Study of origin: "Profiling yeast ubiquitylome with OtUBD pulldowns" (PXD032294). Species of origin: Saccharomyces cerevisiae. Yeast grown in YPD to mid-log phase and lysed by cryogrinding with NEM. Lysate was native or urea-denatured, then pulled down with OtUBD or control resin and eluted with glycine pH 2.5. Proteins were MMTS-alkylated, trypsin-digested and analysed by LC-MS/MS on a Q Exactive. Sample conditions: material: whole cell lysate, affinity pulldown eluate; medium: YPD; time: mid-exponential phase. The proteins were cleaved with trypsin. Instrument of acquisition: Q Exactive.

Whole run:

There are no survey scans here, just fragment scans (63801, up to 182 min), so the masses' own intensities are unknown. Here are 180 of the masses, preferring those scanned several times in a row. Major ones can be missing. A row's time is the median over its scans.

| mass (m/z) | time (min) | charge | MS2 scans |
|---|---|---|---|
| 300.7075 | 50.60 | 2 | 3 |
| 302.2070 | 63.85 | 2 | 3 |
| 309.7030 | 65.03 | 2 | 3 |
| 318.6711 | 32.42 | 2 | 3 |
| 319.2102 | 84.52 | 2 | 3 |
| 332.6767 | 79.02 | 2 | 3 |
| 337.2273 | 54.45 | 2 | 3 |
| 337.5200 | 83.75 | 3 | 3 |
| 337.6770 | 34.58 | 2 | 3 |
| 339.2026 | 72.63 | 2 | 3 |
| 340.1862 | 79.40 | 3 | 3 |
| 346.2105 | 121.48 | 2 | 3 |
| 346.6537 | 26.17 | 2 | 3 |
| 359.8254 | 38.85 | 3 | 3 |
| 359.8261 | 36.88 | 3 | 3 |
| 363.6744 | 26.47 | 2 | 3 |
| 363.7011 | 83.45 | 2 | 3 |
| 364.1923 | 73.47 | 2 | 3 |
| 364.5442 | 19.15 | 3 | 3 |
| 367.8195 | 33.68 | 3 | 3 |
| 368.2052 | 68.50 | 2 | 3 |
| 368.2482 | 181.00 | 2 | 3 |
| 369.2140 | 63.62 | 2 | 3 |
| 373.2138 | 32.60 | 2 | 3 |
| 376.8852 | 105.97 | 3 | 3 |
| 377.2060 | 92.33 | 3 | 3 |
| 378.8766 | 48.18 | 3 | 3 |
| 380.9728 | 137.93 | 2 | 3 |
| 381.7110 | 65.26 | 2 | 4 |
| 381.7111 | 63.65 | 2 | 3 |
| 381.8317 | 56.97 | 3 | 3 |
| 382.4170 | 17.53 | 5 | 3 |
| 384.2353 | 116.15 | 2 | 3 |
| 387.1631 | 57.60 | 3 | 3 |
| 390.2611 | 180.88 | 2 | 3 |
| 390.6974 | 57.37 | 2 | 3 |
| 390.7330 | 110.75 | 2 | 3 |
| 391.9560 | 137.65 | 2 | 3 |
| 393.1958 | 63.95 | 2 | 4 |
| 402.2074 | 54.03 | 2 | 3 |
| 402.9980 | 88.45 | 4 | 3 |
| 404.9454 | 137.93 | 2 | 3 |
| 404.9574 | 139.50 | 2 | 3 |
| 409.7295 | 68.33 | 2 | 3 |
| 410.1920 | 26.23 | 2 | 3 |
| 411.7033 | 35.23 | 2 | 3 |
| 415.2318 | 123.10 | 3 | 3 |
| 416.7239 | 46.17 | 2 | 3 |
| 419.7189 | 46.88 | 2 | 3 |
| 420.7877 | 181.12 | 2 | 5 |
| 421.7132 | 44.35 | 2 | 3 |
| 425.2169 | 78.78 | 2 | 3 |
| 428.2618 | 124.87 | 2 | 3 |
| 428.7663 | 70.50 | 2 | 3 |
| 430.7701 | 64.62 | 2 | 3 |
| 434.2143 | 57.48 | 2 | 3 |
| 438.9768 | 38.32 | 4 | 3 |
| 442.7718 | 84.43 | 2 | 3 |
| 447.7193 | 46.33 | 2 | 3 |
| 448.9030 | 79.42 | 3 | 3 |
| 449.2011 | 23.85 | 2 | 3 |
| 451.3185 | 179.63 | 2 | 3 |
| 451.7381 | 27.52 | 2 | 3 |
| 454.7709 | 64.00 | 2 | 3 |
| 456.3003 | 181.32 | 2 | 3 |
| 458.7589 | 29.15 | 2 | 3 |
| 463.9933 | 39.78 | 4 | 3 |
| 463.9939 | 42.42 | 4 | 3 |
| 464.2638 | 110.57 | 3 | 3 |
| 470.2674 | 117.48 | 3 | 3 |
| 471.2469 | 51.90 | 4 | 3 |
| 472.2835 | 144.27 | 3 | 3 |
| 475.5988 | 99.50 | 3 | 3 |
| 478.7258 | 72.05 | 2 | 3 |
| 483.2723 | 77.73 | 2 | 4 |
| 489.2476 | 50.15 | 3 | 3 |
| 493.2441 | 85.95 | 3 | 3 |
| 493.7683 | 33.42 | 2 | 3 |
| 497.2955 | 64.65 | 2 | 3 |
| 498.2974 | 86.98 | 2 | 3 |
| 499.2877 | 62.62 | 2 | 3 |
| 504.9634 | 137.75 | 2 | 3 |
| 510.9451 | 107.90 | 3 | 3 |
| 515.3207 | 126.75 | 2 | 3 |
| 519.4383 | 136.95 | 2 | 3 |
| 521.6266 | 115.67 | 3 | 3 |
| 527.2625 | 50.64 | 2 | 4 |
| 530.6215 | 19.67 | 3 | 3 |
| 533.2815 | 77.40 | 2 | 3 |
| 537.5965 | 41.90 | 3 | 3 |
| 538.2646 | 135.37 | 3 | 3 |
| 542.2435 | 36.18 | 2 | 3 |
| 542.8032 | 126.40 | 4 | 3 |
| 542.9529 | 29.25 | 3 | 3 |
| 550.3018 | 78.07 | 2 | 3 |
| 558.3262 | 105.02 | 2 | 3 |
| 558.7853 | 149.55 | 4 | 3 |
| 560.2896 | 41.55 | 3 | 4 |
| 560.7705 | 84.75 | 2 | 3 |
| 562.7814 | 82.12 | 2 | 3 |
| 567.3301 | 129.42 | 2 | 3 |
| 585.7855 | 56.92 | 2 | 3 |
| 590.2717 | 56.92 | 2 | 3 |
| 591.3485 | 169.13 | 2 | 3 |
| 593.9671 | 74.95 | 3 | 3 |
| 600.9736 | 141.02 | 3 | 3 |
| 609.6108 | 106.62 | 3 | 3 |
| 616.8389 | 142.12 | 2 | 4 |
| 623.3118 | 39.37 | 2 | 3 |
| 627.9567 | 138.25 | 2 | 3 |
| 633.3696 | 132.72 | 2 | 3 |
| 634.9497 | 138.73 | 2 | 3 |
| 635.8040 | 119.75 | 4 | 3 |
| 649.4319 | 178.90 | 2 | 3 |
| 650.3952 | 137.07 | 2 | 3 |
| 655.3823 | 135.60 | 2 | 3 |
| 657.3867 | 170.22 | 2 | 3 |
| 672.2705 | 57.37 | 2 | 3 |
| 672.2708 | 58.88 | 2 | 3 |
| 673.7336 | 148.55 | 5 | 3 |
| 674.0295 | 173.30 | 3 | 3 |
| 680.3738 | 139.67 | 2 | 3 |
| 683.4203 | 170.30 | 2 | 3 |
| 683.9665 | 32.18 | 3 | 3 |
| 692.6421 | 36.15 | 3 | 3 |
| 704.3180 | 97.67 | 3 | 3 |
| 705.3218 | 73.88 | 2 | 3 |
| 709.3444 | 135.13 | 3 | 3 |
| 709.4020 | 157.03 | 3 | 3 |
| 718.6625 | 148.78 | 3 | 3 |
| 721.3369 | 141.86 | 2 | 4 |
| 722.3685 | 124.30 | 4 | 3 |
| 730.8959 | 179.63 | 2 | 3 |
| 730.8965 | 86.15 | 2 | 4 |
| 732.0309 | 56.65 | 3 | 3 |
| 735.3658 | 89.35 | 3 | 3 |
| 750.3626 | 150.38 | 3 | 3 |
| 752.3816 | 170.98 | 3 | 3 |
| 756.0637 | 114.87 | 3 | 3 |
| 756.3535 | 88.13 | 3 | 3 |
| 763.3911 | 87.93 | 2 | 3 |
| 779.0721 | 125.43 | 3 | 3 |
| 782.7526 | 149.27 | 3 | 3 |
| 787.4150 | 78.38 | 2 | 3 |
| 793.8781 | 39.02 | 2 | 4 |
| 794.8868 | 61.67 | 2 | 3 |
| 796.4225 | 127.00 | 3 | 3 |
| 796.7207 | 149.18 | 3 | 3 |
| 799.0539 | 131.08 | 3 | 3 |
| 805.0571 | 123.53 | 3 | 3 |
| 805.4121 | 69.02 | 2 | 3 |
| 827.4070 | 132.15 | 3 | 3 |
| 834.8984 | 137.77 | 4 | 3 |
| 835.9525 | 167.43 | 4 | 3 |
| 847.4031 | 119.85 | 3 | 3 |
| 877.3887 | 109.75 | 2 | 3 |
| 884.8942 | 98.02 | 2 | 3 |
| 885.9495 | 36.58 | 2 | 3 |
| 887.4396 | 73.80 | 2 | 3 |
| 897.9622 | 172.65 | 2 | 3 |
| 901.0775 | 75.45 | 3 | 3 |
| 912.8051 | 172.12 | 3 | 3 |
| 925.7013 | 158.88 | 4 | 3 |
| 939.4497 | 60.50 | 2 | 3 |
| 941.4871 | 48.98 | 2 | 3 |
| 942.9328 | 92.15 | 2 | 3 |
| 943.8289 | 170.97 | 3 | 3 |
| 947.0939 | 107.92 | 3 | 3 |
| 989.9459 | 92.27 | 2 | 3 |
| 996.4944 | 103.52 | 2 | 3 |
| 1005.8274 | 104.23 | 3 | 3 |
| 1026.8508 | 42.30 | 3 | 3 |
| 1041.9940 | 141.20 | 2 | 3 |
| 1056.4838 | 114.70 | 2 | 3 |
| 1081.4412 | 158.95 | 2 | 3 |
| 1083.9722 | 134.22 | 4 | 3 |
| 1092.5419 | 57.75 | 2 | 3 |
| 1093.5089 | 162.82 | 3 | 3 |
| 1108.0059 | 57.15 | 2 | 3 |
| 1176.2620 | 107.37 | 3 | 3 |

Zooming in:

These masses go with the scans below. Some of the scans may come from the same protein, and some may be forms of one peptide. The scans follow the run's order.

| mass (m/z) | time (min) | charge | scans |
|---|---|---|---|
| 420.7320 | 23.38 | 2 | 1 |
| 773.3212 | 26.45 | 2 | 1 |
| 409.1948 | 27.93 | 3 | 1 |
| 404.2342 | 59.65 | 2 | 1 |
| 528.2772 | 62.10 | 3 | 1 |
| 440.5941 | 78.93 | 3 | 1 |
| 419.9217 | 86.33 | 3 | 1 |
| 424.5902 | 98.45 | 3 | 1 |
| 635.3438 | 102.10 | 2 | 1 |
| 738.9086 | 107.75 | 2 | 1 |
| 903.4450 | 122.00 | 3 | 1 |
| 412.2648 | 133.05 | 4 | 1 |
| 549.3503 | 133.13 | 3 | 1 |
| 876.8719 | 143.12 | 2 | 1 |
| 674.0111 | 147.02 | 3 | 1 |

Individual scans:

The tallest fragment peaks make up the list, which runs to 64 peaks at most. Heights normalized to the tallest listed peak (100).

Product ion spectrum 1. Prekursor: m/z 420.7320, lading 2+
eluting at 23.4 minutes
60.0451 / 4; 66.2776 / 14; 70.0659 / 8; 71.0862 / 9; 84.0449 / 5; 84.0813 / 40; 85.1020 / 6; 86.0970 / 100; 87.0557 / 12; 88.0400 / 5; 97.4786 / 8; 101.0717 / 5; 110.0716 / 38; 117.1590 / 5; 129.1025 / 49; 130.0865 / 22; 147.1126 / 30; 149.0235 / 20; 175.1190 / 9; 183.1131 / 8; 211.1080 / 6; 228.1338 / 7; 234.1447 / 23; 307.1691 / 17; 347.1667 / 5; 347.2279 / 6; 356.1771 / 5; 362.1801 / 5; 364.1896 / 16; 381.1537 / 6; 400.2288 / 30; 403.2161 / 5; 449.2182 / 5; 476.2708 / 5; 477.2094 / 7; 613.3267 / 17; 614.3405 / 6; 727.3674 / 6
Peak labels:
147.11: y1 +K
234.14: y2 +S
347.23: y3 +L
476.27: y4 +E
613.33: y5 +H
307.17: y5 2+
727.37: y6 +N
364.19: y6 2+
228.13: b2 +LN
129.10: y1-H2O
130.09: y1-NH3
211.11: b2-NH3
477.21: b4-NH3
381.15: NHE internal
60.05: imm S
84.04: imm E-H2O
84.08: imm K-NH3
86.10: imm L/I
87.06: imm N
110.07: imm H
Peptide call: LNHELSK, probability 0.99

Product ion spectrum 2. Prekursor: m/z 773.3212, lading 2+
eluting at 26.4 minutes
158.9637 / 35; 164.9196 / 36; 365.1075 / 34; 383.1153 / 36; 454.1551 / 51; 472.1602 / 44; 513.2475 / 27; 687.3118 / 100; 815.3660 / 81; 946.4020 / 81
Peak labels:
513.25: y4
687.31: y6 +SS
815.37: y7 +Q
946.40: y8 +M
472.16: b5
383.12: b4-H2O
454.16: b5-H2O
Peptide call: [Gln->pyro-Glu]-QDSSAQMQSSHSNR, probability 0.90

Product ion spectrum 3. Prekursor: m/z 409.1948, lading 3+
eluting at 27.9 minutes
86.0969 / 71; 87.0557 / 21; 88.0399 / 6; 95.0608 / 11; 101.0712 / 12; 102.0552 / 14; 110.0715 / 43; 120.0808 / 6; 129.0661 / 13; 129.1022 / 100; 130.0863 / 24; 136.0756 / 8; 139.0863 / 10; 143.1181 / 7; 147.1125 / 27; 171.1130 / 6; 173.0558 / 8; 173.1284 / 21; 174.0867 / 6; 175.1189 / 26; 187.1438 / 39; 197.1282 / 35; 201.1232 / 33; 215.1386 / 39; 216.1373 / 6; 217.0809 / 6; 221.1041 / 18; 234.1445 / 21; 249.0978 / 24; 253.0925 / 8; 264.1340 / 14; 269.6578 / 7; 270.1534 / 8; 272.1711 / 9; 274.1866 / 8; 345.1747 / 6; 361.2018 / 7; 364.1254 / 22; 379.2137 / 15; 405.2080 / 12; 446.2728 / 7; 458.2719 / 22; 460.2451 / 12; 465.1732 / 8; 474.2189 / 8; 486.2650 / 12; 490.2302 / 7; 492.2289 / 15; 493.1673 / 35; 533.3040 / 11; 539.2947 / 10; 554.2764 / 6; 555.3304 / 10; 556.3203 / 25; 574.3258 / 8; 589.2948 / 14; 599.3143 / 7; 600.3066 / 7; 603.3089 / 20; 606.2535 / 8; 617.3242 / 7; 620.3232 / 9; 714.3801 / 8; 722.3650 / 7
Peak labels:
147.11: y1 +K
234.14: y2 +S
492.23: y4 +EE
620.32: y5 +K
249.10: b2 +[Gln->pyro-Glu]-QH
364.13: b3 +D
493.17: b4 +E
606.25: b5 +L
129.10: y1-H2O
130.09: y1-NH3
345.17: y3-H2O
474.22: y4-H2O
221.10: a2
465.17: a4
86.10: imm L/I
88.04: imm D
101.07: imm Q
102.06: imm E
110.07: imm H
Peptide call: [Gln->pyro-Glu]-QHDELKEESK, probability 0.99

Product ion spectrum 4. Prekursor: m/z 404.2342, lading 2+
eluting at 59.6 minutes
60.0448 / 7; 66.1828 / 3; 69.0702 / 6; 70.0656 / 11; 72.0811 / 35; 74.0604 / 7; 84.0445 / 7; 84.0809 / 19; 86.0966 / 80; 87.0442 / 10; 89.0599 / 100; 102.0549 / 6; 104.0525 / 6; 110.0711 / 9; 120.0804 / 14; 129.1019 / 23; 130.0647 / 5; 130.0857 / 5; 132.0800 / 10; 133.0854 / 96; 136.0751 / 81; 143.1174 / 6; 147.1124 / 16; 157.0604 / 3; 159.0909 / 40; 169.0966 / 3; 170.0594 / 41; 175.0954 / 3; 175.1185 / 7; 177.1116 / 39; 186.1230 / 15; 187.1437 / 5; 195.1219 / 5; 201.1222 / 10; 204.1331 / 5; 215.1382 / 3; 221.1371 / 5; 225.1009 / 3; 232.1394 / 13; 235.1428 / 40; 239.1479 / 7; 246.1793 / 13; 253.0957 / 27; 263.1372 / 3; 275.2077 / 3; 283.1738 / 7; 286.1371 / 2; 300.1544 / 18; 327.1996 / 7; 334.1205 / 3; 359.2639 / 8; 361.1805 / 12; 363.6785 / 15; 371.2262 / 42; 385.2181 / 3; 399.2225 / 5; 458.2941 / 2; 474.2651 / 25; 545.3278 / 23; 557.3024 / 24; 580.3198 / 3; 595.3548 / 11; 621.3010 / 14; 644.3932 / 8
Peak labels:
147.11: y1 +K
246.18: y2 +V
359.26: y3 +I
545.33: y5 +AD
644.39: y6 +V
263.14: b2 +YV
129.10: y1-H2O
130.09: y1-NH3
235.14: a2
286.14: VAD internal
300.15: ADI internal
399.22: VADI internal
72.08: imm V
84.08: imm K-NH3
86.10: imm L/I
136.08: imm Y
Peptide call: YVADIVK, probability 0.95

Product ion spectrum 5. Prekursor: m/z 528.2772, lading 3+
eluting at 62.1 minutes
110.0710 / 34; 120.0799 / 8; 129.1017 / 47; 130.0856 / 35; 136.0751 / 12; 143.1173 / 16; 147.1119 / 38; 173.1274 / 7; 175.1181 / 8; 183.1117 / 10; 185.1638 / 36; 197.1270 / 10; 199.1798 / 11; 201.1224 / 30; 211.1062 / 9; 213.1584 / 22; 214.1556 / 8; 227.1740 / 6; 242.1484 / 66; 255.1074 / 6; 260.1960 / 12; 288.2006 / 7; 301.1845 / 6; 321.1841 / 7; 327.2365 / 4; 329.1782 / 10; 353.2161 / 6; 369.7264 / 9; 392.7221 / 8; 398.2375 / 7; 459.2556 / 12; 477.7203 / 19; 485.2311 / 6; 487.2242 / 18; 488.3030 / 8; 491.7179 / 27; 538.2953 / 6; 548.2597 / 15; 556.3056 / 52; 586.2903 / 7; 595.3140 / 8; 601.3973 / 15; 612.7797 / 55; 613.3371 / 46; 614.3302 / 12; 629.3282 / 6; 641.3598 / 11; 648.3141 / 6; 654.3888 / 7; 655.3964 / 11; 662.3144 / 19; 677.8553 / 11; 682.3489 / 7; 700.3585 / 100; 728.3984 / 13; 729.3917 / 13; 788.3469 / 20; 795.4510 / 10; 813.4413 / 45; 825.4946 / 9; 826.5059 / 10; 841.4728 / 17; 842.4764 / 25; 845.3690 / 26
Peak labels:
147.11: y1 +K
260.20: y2 +L
488.30: y4 +EV
369.73: y6 2+ +HL
398.24: y7 2+ +G
487.22: b4
586.29: b5 +V
788.35: b7 +SD
845.37: b8 +G
491.72: b9 2+ +H
548.26: b10 2+ +L
612.78: b11 2+ +E
662.31: b12 2+ +V
129.10: y1-H2O
130.09: y1-NH3
110.07: imm H
Peptide call: NRDTVSDGHLEVLK, probability 0.99

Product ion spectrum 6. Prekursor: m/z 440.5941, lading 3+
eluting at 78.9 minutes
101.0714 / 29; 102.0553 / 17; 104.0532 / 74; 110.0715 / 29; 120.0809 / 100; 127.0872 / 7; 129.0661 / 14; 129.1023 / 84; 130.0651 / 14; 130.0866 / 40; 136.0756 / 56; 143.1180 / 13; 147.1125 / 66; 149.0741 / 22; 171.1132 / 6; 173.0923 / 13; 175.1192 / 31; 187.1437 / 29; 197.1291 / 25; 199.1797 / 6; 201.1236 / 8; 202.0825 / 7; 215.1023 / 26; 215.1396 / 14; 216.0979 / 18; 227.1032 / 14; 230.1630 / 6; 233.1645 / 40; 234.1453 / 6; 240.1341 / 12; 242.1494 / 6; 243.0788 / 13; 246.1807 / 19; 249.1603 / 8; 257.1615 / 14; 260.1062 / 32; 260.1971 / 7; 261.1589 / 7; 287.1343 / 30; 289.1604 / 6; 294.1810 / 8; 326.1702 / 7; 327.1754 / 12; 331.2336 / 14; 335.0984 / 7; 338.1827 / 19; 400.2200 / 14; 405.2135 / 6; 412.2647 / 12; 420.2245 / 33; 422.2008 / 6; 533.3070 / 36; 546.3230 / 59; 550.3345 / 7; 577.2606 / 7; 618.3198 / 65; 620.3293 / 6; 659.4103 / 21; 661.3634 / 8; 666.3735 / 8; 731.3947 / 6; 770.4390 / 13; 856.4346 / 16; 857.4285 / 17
Peak labels:
147.11: y1 +K
260.20: y2 +I
331.23: y3 +A
546.32: y5 +SQ
659.41: y6 +I
257.16: b2 +KQ
420.22: b3 +Y
533.31: b4 +L
661.36: b5 +Q
129.10: y1-H2O
130.09: y1-NH3
770.44: y7-NH3
240.13: b2-NH3
120.08: b2-H2O 2+
287.13: SQA internal
400.22: ISQA internal
405.21: QYL internal
101.07: imm Q
136.08: imm Y
Peptide call: KQYLQISQAIK, probability 0.99

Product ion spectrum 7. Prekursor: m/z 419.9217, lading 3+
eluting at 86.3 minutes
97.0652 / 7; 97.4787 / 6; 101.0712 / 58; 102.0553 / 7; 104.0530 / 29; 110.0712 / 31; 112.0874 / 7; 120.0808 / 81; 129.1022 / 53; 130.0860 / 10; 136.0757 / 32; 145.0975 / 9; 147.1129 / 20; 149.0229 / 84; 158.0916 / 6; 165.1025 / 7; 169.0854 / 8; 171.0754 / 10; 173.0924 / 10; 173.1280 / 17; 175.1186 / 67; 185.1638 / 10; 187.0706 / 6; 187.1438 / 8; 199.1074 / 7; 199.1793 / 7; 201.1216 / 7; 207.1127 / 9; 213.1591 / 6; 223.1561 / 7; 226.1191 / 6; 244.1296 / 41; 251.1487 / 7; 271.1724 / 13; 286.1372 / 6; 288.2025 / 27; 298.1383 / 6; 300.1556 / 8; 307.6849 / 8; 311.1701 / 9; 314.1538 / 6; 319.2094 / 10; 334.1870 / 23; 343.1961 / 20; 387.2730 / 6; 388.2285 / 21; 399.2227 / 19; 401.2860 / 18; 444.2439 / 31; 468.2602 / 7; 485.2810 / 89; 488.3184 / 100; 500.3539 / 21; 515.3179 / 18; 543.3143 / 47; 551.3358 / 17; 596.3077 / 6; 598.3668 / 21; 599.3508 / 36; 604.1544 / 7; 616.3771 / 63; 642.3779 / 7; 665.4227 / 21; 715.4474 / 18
Peak labels:
175.12: y1 +R
288.20: y2 +I
401.29: y3 +L
488.32: y4 +S
616.38: y5 +Q
715.45: y6 +V
244.13: b2 +KD
173.09: b3 2+ +T
444.24: b4 +V
543.31: b5 +V
642.38: b6 +V
158.09: y1-NH3
271.17: y2-NH3
598.37: y5-H2O
599.35: y5-NH3
226.12: b2-H2O
515.32: a5
101.07: imm Q
112.09: imm R-NH3
Peptide call: KDTVVVQSLIR, probability 0.99

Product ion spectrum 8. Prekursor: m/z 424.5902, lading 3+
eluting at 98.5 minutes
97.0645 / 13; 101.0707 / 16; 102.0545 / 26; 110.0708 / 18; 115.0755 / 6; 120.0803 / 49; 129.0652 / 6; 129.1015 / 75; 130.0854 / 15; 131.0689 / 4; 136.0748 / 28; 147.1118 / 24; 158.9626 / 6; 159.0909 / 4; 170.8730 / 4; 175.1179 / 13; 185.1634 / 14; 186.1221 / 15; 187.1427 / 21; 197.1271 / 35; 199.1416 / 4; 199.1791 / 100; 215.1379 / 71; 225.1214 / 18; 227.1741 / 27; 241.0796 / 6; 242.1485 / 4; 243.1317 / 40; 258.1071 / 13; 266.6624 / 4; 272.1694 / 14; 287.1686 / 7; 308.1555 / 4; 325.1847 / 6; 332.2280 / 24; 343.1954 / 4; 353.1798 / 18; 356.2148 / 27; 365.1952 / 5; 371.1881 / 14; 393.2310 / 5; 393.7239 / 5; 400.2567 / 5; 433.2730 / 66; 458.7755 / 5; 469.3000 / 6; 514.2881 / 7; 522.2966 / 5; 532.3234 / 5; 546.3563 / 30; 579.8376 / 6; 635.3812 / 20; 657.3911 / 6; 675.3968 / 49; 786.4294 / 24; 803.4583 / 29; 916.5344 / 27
Peak labels:
147.11: y1 +K
332.23: y3 +GK
433.27: y4 +T
546.36: y5 +I
675.40: y6 +E
803.46: y7 +Q
916.53: y8 +L
458.78: y8 2+
579.84: y10 2+ +LE
227.17: b2 +LL
356.21: b3 +E
469.30: b4 +L
129.10: y1-H2O
130.09: y1-NH3
657.39: y6-H2O
786.43: y7-NH3
393.23: y7-H2O 2+
393.72: y7-NH3 2+
514.29: y9-H2O 2+
199.18: a2
186.12: GK internal
187.14: IT-CO internal
197.13: IT-H2O internal
215.14: IT internal
225.12: LE-H2O internal
242.15: LQ internal
243.13: LE internal
258.11: QE internal
287.17: TGK internal
353.18: ELQ-H2O internal
371.19: ELQ internal
101.07: imm Q
102.05: imm E
Peptide call: LLELQEITGKK, probability 0.99

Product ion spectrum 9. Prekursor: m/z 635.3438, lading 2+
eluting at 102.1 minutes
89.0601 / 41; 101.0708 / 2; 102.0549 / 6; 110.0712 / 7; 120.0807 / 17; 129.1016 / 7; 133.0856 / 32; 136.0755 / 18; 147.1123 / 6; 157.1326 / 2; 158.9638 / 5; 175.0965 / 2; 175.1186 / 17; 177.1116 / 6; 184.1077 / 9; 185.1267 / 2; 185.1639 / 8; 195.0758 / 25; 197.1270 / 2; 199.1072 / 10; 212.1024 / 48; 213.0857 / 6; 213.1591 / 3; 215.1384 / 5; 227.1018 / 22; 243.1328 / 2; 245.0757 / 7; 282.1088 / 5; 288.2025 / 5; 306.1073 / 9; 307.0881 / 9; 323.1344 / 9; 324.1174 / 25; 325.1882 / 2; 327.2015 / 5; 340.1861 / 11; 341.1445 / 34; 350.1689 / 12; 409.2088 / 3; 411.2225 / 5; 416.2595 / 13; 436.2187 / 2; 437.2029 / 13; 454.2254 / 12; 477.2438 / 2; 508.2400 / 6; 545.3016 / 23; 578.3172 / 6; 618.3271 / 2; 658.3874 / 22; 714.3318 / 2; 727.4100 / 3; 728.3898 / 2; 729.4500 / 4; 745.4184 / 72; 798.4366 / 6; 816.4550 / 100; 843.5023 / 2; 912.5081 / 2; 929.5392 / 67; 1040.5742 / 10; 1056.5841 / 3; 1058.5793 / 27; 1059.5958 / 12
Peak labels:
175.12: y1 +R
288.20: y2 +I
416.26: y3 +Q
545.30: y4 +E
658.39: y5 +L
745.42: y6 +S
816.46: y7 +A
929.54: y8 +L
1058.58: y9 +E
578.32: y10 2+ +P
212.10: b2 +NP
341.14: b3 +E
454.23: b4 +L
727.41: y6-H2O
728.39: y6-NH3
798.44: y7-H2O
912.51: y8-NH3
1040.57: y9-H2O
195.08: b2-NH3
323.13: b3-H2O
324.12: b3-NH3
436.22: b4-H2O
437.20: b4-NH3
508.24: b5-NH3
184.11: a2
157.13: LA-CO internal
185.13: LA internal
199.11: PE-CO internal
215.14: EL-CO internal
227.10: PE internal
243.13: EL internal
340.19: PEL internal
411.22: PELA internal
101.07: imm Q
102.05: imm E
Peptide call: NPELASLEQIR, probability 0.99

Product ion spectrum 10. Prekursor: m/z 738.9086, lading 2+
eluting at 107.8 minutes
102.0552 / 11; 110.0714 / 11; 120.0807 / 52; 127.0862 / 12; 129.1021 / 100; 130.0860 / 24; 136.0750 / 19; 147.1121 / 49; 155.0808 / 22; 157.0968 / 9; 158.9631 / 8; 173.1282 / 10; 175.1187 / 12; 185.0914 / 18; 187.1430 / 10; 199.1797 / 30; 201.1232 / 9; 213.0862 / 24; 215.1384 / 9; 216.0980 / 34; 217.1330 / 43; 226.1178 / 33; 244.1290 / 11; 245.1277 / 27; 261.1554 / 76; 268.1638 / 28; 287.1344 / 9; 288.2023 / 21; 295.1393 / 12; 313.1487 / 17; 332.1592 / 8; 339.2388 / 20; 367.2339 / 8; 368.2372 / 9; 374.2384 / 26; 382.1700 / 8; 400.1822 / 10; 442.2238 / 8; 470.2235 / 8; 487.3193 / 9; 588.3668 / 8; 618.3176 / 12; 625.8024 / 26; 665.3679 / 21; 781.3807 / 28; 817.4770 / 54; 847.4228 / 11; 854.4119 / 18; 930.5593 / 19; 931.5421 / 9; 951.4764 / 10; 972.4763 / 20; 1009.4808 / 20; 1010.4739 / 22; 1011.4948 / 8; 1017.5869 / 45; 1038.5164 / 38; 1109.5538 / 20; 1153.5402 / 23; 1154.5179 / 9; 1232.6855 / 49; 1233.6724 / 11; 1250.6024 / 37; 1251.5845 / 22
Peak labels:
147.11: y1 +K
261.16: y2 +N
374.24: y3 +I
487.32: y4 +L
588.37: y5 +T
817.48: y7 +TQ
930.56: y8 +I
1017.59: y9 +S
1232.69: y11 +SQ
665.37: y12 2+ +P
245.13: b2 +FP
332.16: b3 +S
129.10: y1-H2O
130.09: y1-NH3
244.13: y2-NH3
972.48: b9-H2O
217.13: a2
295.14: PSQ-H2O internal
313.15: PSQ internal
400.18: PSQS internal
120.08: imm F
Peptide call: FPSQSITQTLINK, probability 0.99

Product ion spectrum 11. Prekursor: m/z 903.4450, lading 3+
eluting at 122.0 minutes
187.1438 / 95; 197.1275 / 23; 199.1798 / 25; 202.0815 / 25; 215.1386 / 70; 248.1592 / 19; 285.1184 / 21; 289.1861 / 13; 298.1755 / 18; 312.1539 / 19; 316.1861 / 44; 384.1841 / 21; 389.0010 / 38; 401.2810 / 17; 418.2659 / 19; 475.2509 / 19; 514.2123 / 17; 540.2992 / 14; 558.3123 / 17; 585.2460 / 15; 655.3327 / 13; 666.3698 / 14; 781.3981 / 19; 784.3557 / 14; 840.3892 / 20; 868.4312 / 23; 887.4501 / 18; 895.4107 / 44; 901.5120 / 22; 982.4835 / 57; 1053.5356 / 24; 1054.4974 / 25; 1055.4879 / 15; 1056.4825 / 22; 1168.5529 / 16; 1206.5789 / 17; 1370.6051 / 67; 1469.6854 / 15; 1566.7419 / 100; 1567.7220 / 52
Peak labels:
248.16: y2 +TK
418.27: y4 +GL
666.37: y6 +TF
781.40: y7 +D
868.43: y8 +S
982.48: y9 +N
1053.54: y10 +A
1168.55: y11 +D
1370.61: y13 +DS
1469.69: y14 +V
1566.74: y15 +P
202.08: b2 +NS
285.12: b3-H2O
384.18: b4-H2O
1054.50: b12-NH3
187.14: LT-CO internal
197.13: PV internal
215.14: LT internal
312.15: PVD internal
514.21: PVDSD internal
Peptide call: NSTVSNGVLGAAAPVDSDANSDTFGLTK, probability 0.90

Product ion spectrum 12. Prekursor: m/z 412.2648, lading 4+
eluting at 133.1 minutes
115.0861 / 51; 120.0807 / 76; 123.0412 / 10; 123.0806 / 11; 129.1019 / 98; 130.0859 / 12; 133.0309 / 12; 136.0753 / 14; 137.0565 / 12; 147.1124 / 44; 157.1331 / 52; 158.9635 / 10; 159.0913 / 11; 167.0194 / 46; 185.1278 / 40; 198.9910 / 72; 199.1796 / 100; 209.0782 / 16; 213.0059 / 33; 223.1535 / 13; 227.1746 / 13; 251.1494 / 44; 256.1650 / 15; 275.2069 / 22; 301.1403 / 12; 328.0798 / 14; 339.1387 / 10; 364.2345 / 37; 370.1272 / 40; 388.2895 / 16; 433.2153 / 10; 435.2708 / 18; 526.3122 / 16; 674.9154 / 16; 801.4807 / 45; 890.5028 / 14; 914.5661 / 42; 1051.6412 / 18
Peak labels:
147.11: y1 +K
275.21: y2 +K
388.29: y3 +I
801.48: y7
914.57: y8 +I
526.31: y9 2+ +H
674.92: y12 2+ +ALL
227.17: b2 +IL
129.10: y1-H2O
130.09: y1-NH3
199.18: a2
256.17: LAA internal
364.23: LLH internal
435.27: ALLH internal
Peptide call: ILAALLHIGNIEIKK, probability 0.99

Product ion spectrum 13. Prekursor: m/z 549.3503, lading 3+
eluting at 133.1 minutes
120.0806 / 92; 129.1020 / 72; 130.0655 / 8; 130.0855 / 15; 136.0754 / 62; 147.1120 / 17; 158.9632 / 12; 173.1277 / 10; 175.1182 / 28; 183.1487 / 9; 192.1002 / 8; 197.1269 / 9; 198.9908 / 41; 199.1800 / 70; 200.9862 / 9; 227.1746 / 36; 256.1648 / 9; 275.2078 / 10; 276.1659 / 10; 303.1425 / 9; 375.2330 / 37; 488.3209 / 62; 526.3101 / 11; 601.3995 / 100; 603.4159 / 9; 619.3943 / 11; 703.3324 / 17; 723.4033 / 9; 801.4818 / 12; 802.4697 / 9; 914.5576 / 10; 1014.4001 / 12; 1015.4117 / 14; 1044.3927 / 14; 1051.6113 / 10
The same neutral mass as scan 12, at another charge and at about the same time. Recurring here: scan 12's b2, y1, y2, y7, y8 and y9 2+.
Peak labels:
147.11: y1 +K
275.21: y2 +K
801.48: y7
914.56: y8 +I
1051.61: y9 +H
526.31: y9 2+
227.17: b2 +IL
129.10: y1-H2O
130.09: y1-NH3
199.18: a2
256.16: LAA internal
Peptide call: ILAALLHIGNIEIKK, probability 0.90

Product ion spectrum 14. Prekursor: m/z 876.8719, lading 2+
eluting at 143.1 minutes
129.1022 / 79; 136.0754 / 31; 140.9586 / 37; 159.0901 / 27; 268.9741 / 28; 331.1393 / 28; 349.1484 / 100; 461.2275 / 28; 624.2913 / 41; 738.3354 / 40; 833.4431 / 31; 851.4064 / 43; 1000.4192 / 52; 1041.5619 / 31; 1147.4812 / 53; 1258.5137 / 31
Peak labels:
461.23: y4
624.29: y5 +Y
738.34: y6 +N
851.41: y7 +I
1000.42: y8 +C[Methylthio]
1147.48: y9 +F
349.15: b3 +NSF
129.10: y1-H2O
1258.51: y10-NH3
331.14: b3-H2O
136.08: imm Y
Peptide call: NSFEQFC[Methylthio]INYANEK, probability 0.90

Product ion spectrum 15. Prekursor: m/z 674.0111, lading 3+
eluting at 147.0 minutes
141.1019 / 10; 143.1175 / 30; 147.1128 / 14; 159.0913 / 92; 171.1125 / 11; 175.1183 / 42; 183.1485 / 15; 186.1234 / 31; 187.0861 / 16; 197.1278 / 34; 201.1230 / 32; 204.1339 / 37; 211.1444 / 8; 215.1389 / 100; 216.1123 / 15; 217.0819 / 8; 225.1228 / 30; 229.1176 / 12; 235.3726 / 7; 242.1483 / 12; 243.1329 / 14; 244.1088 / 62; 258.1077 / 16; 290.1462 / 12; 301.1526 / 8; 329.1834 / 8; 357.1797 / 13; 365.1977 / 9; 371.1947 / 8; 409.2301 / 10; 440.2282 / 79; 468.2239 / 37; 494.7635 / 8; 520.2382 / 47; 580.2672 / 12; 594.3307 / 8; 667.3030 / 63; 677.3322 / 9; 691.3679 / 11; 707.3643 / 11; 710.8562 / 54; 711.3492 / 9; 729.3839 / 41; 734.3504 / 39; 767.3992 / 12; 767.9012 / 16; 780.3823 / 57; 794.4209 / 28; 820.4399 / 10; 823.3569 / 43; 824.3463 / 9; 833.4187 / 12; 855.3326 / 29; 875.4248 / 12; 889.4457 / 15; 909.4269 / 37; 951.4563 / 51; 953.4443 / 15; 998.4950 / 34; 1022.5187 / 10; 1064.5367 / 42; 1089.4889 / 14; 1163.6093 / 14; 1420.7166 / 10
Peak labels:
147.11: y1 +K
204.13: y2 +G
580.27: y5 +FND
823.36: y7 +NE
951.46: y8 +K
1064.54: y9 +I
1163.61: y10 +V
1420.72: y13 +GAE
710.86: y13 2+
767.40: y14 2+ +I
243.13: b2 +EL
186.12: y2-H2O
301.15: y3-H2O
225.12: b2-H2O
468.22: b4-H2O
215.14: a2
242.15: IGA internal
258.11: GAE internal
357.18: GAEV internal
371.19: IGAE internal
159.09: imm W
767.90: y14 2+ 13C
Peptide call: ELGWIGAEVIKNEFNDGK as its M+1 isotope, probability 0.99

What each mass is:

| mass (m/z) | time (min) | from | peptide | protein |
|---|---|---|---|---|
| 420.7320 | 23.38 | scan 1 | LNHELSK | RSC3 |
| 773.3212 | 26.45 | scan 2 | [Gln->pyro-Glu]-QDSSAQMQSSHSNR | RSC3 |
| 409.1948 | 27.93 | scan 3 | [Gln->pyro-Glu]-QHDELKEESK | MYO2 |
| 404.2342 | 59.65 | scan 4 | YVADIVK | MYO2 |
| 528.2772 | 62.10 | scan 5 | NRDTVSDGHLEVLK | MYO2 |
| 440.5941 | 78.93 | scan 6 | KQYLQISQAIK | MYO2 |
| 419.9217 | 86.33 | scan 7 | KDTVVVQSLIR | MYO2 |
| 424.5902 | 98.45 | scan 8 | LLELQEITGKK | RSC3 |
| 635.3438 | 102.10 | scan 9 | NPELASLEQIR | RSC3 |
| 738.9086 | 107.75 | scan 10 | FPSQSITQTLINK | RSC3 |
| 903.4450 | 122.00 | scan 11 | NSTVSNGVLGAAAPVDSDANSDTFGLTK | RSC3 |
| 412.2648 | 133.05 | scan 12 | ILAALLHIGNIEIKK | MYO2 |
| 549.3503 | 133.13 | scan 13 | ILAALLHIGNIEIKK | MYO2 |
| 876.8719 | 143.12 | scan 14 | NSFEQFC[Methylthio]INYANEK | MYO2 (or a close relative) |
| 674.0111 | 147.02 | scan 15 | ELGWIGAEVIKNEFNDGK as its M+1 isotope | MYO2 |

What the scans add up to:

- Scans 1, 2, 8, 9, 10 and 11: 6 peptides of Chromatin structure-remodeling complex protein RSC3 (RSC3, Q06639). These scans cover residues 90-100, 189-199, 209-222, 355-367, 824-830 and 846-873 of its 885 residues.
- Scans 3, 4, 5, 6, 7, 12, 13, 14 and 15: 8 peptides of Myosin-2 (MYO2, P19524). These scans cover residues 15-32, 337-351, 458-471, 581-594, 802-812, 905-915, 1034-1043 and 1494-1500 of its 1574 residues. 1 of the peptides could also come from a close relative.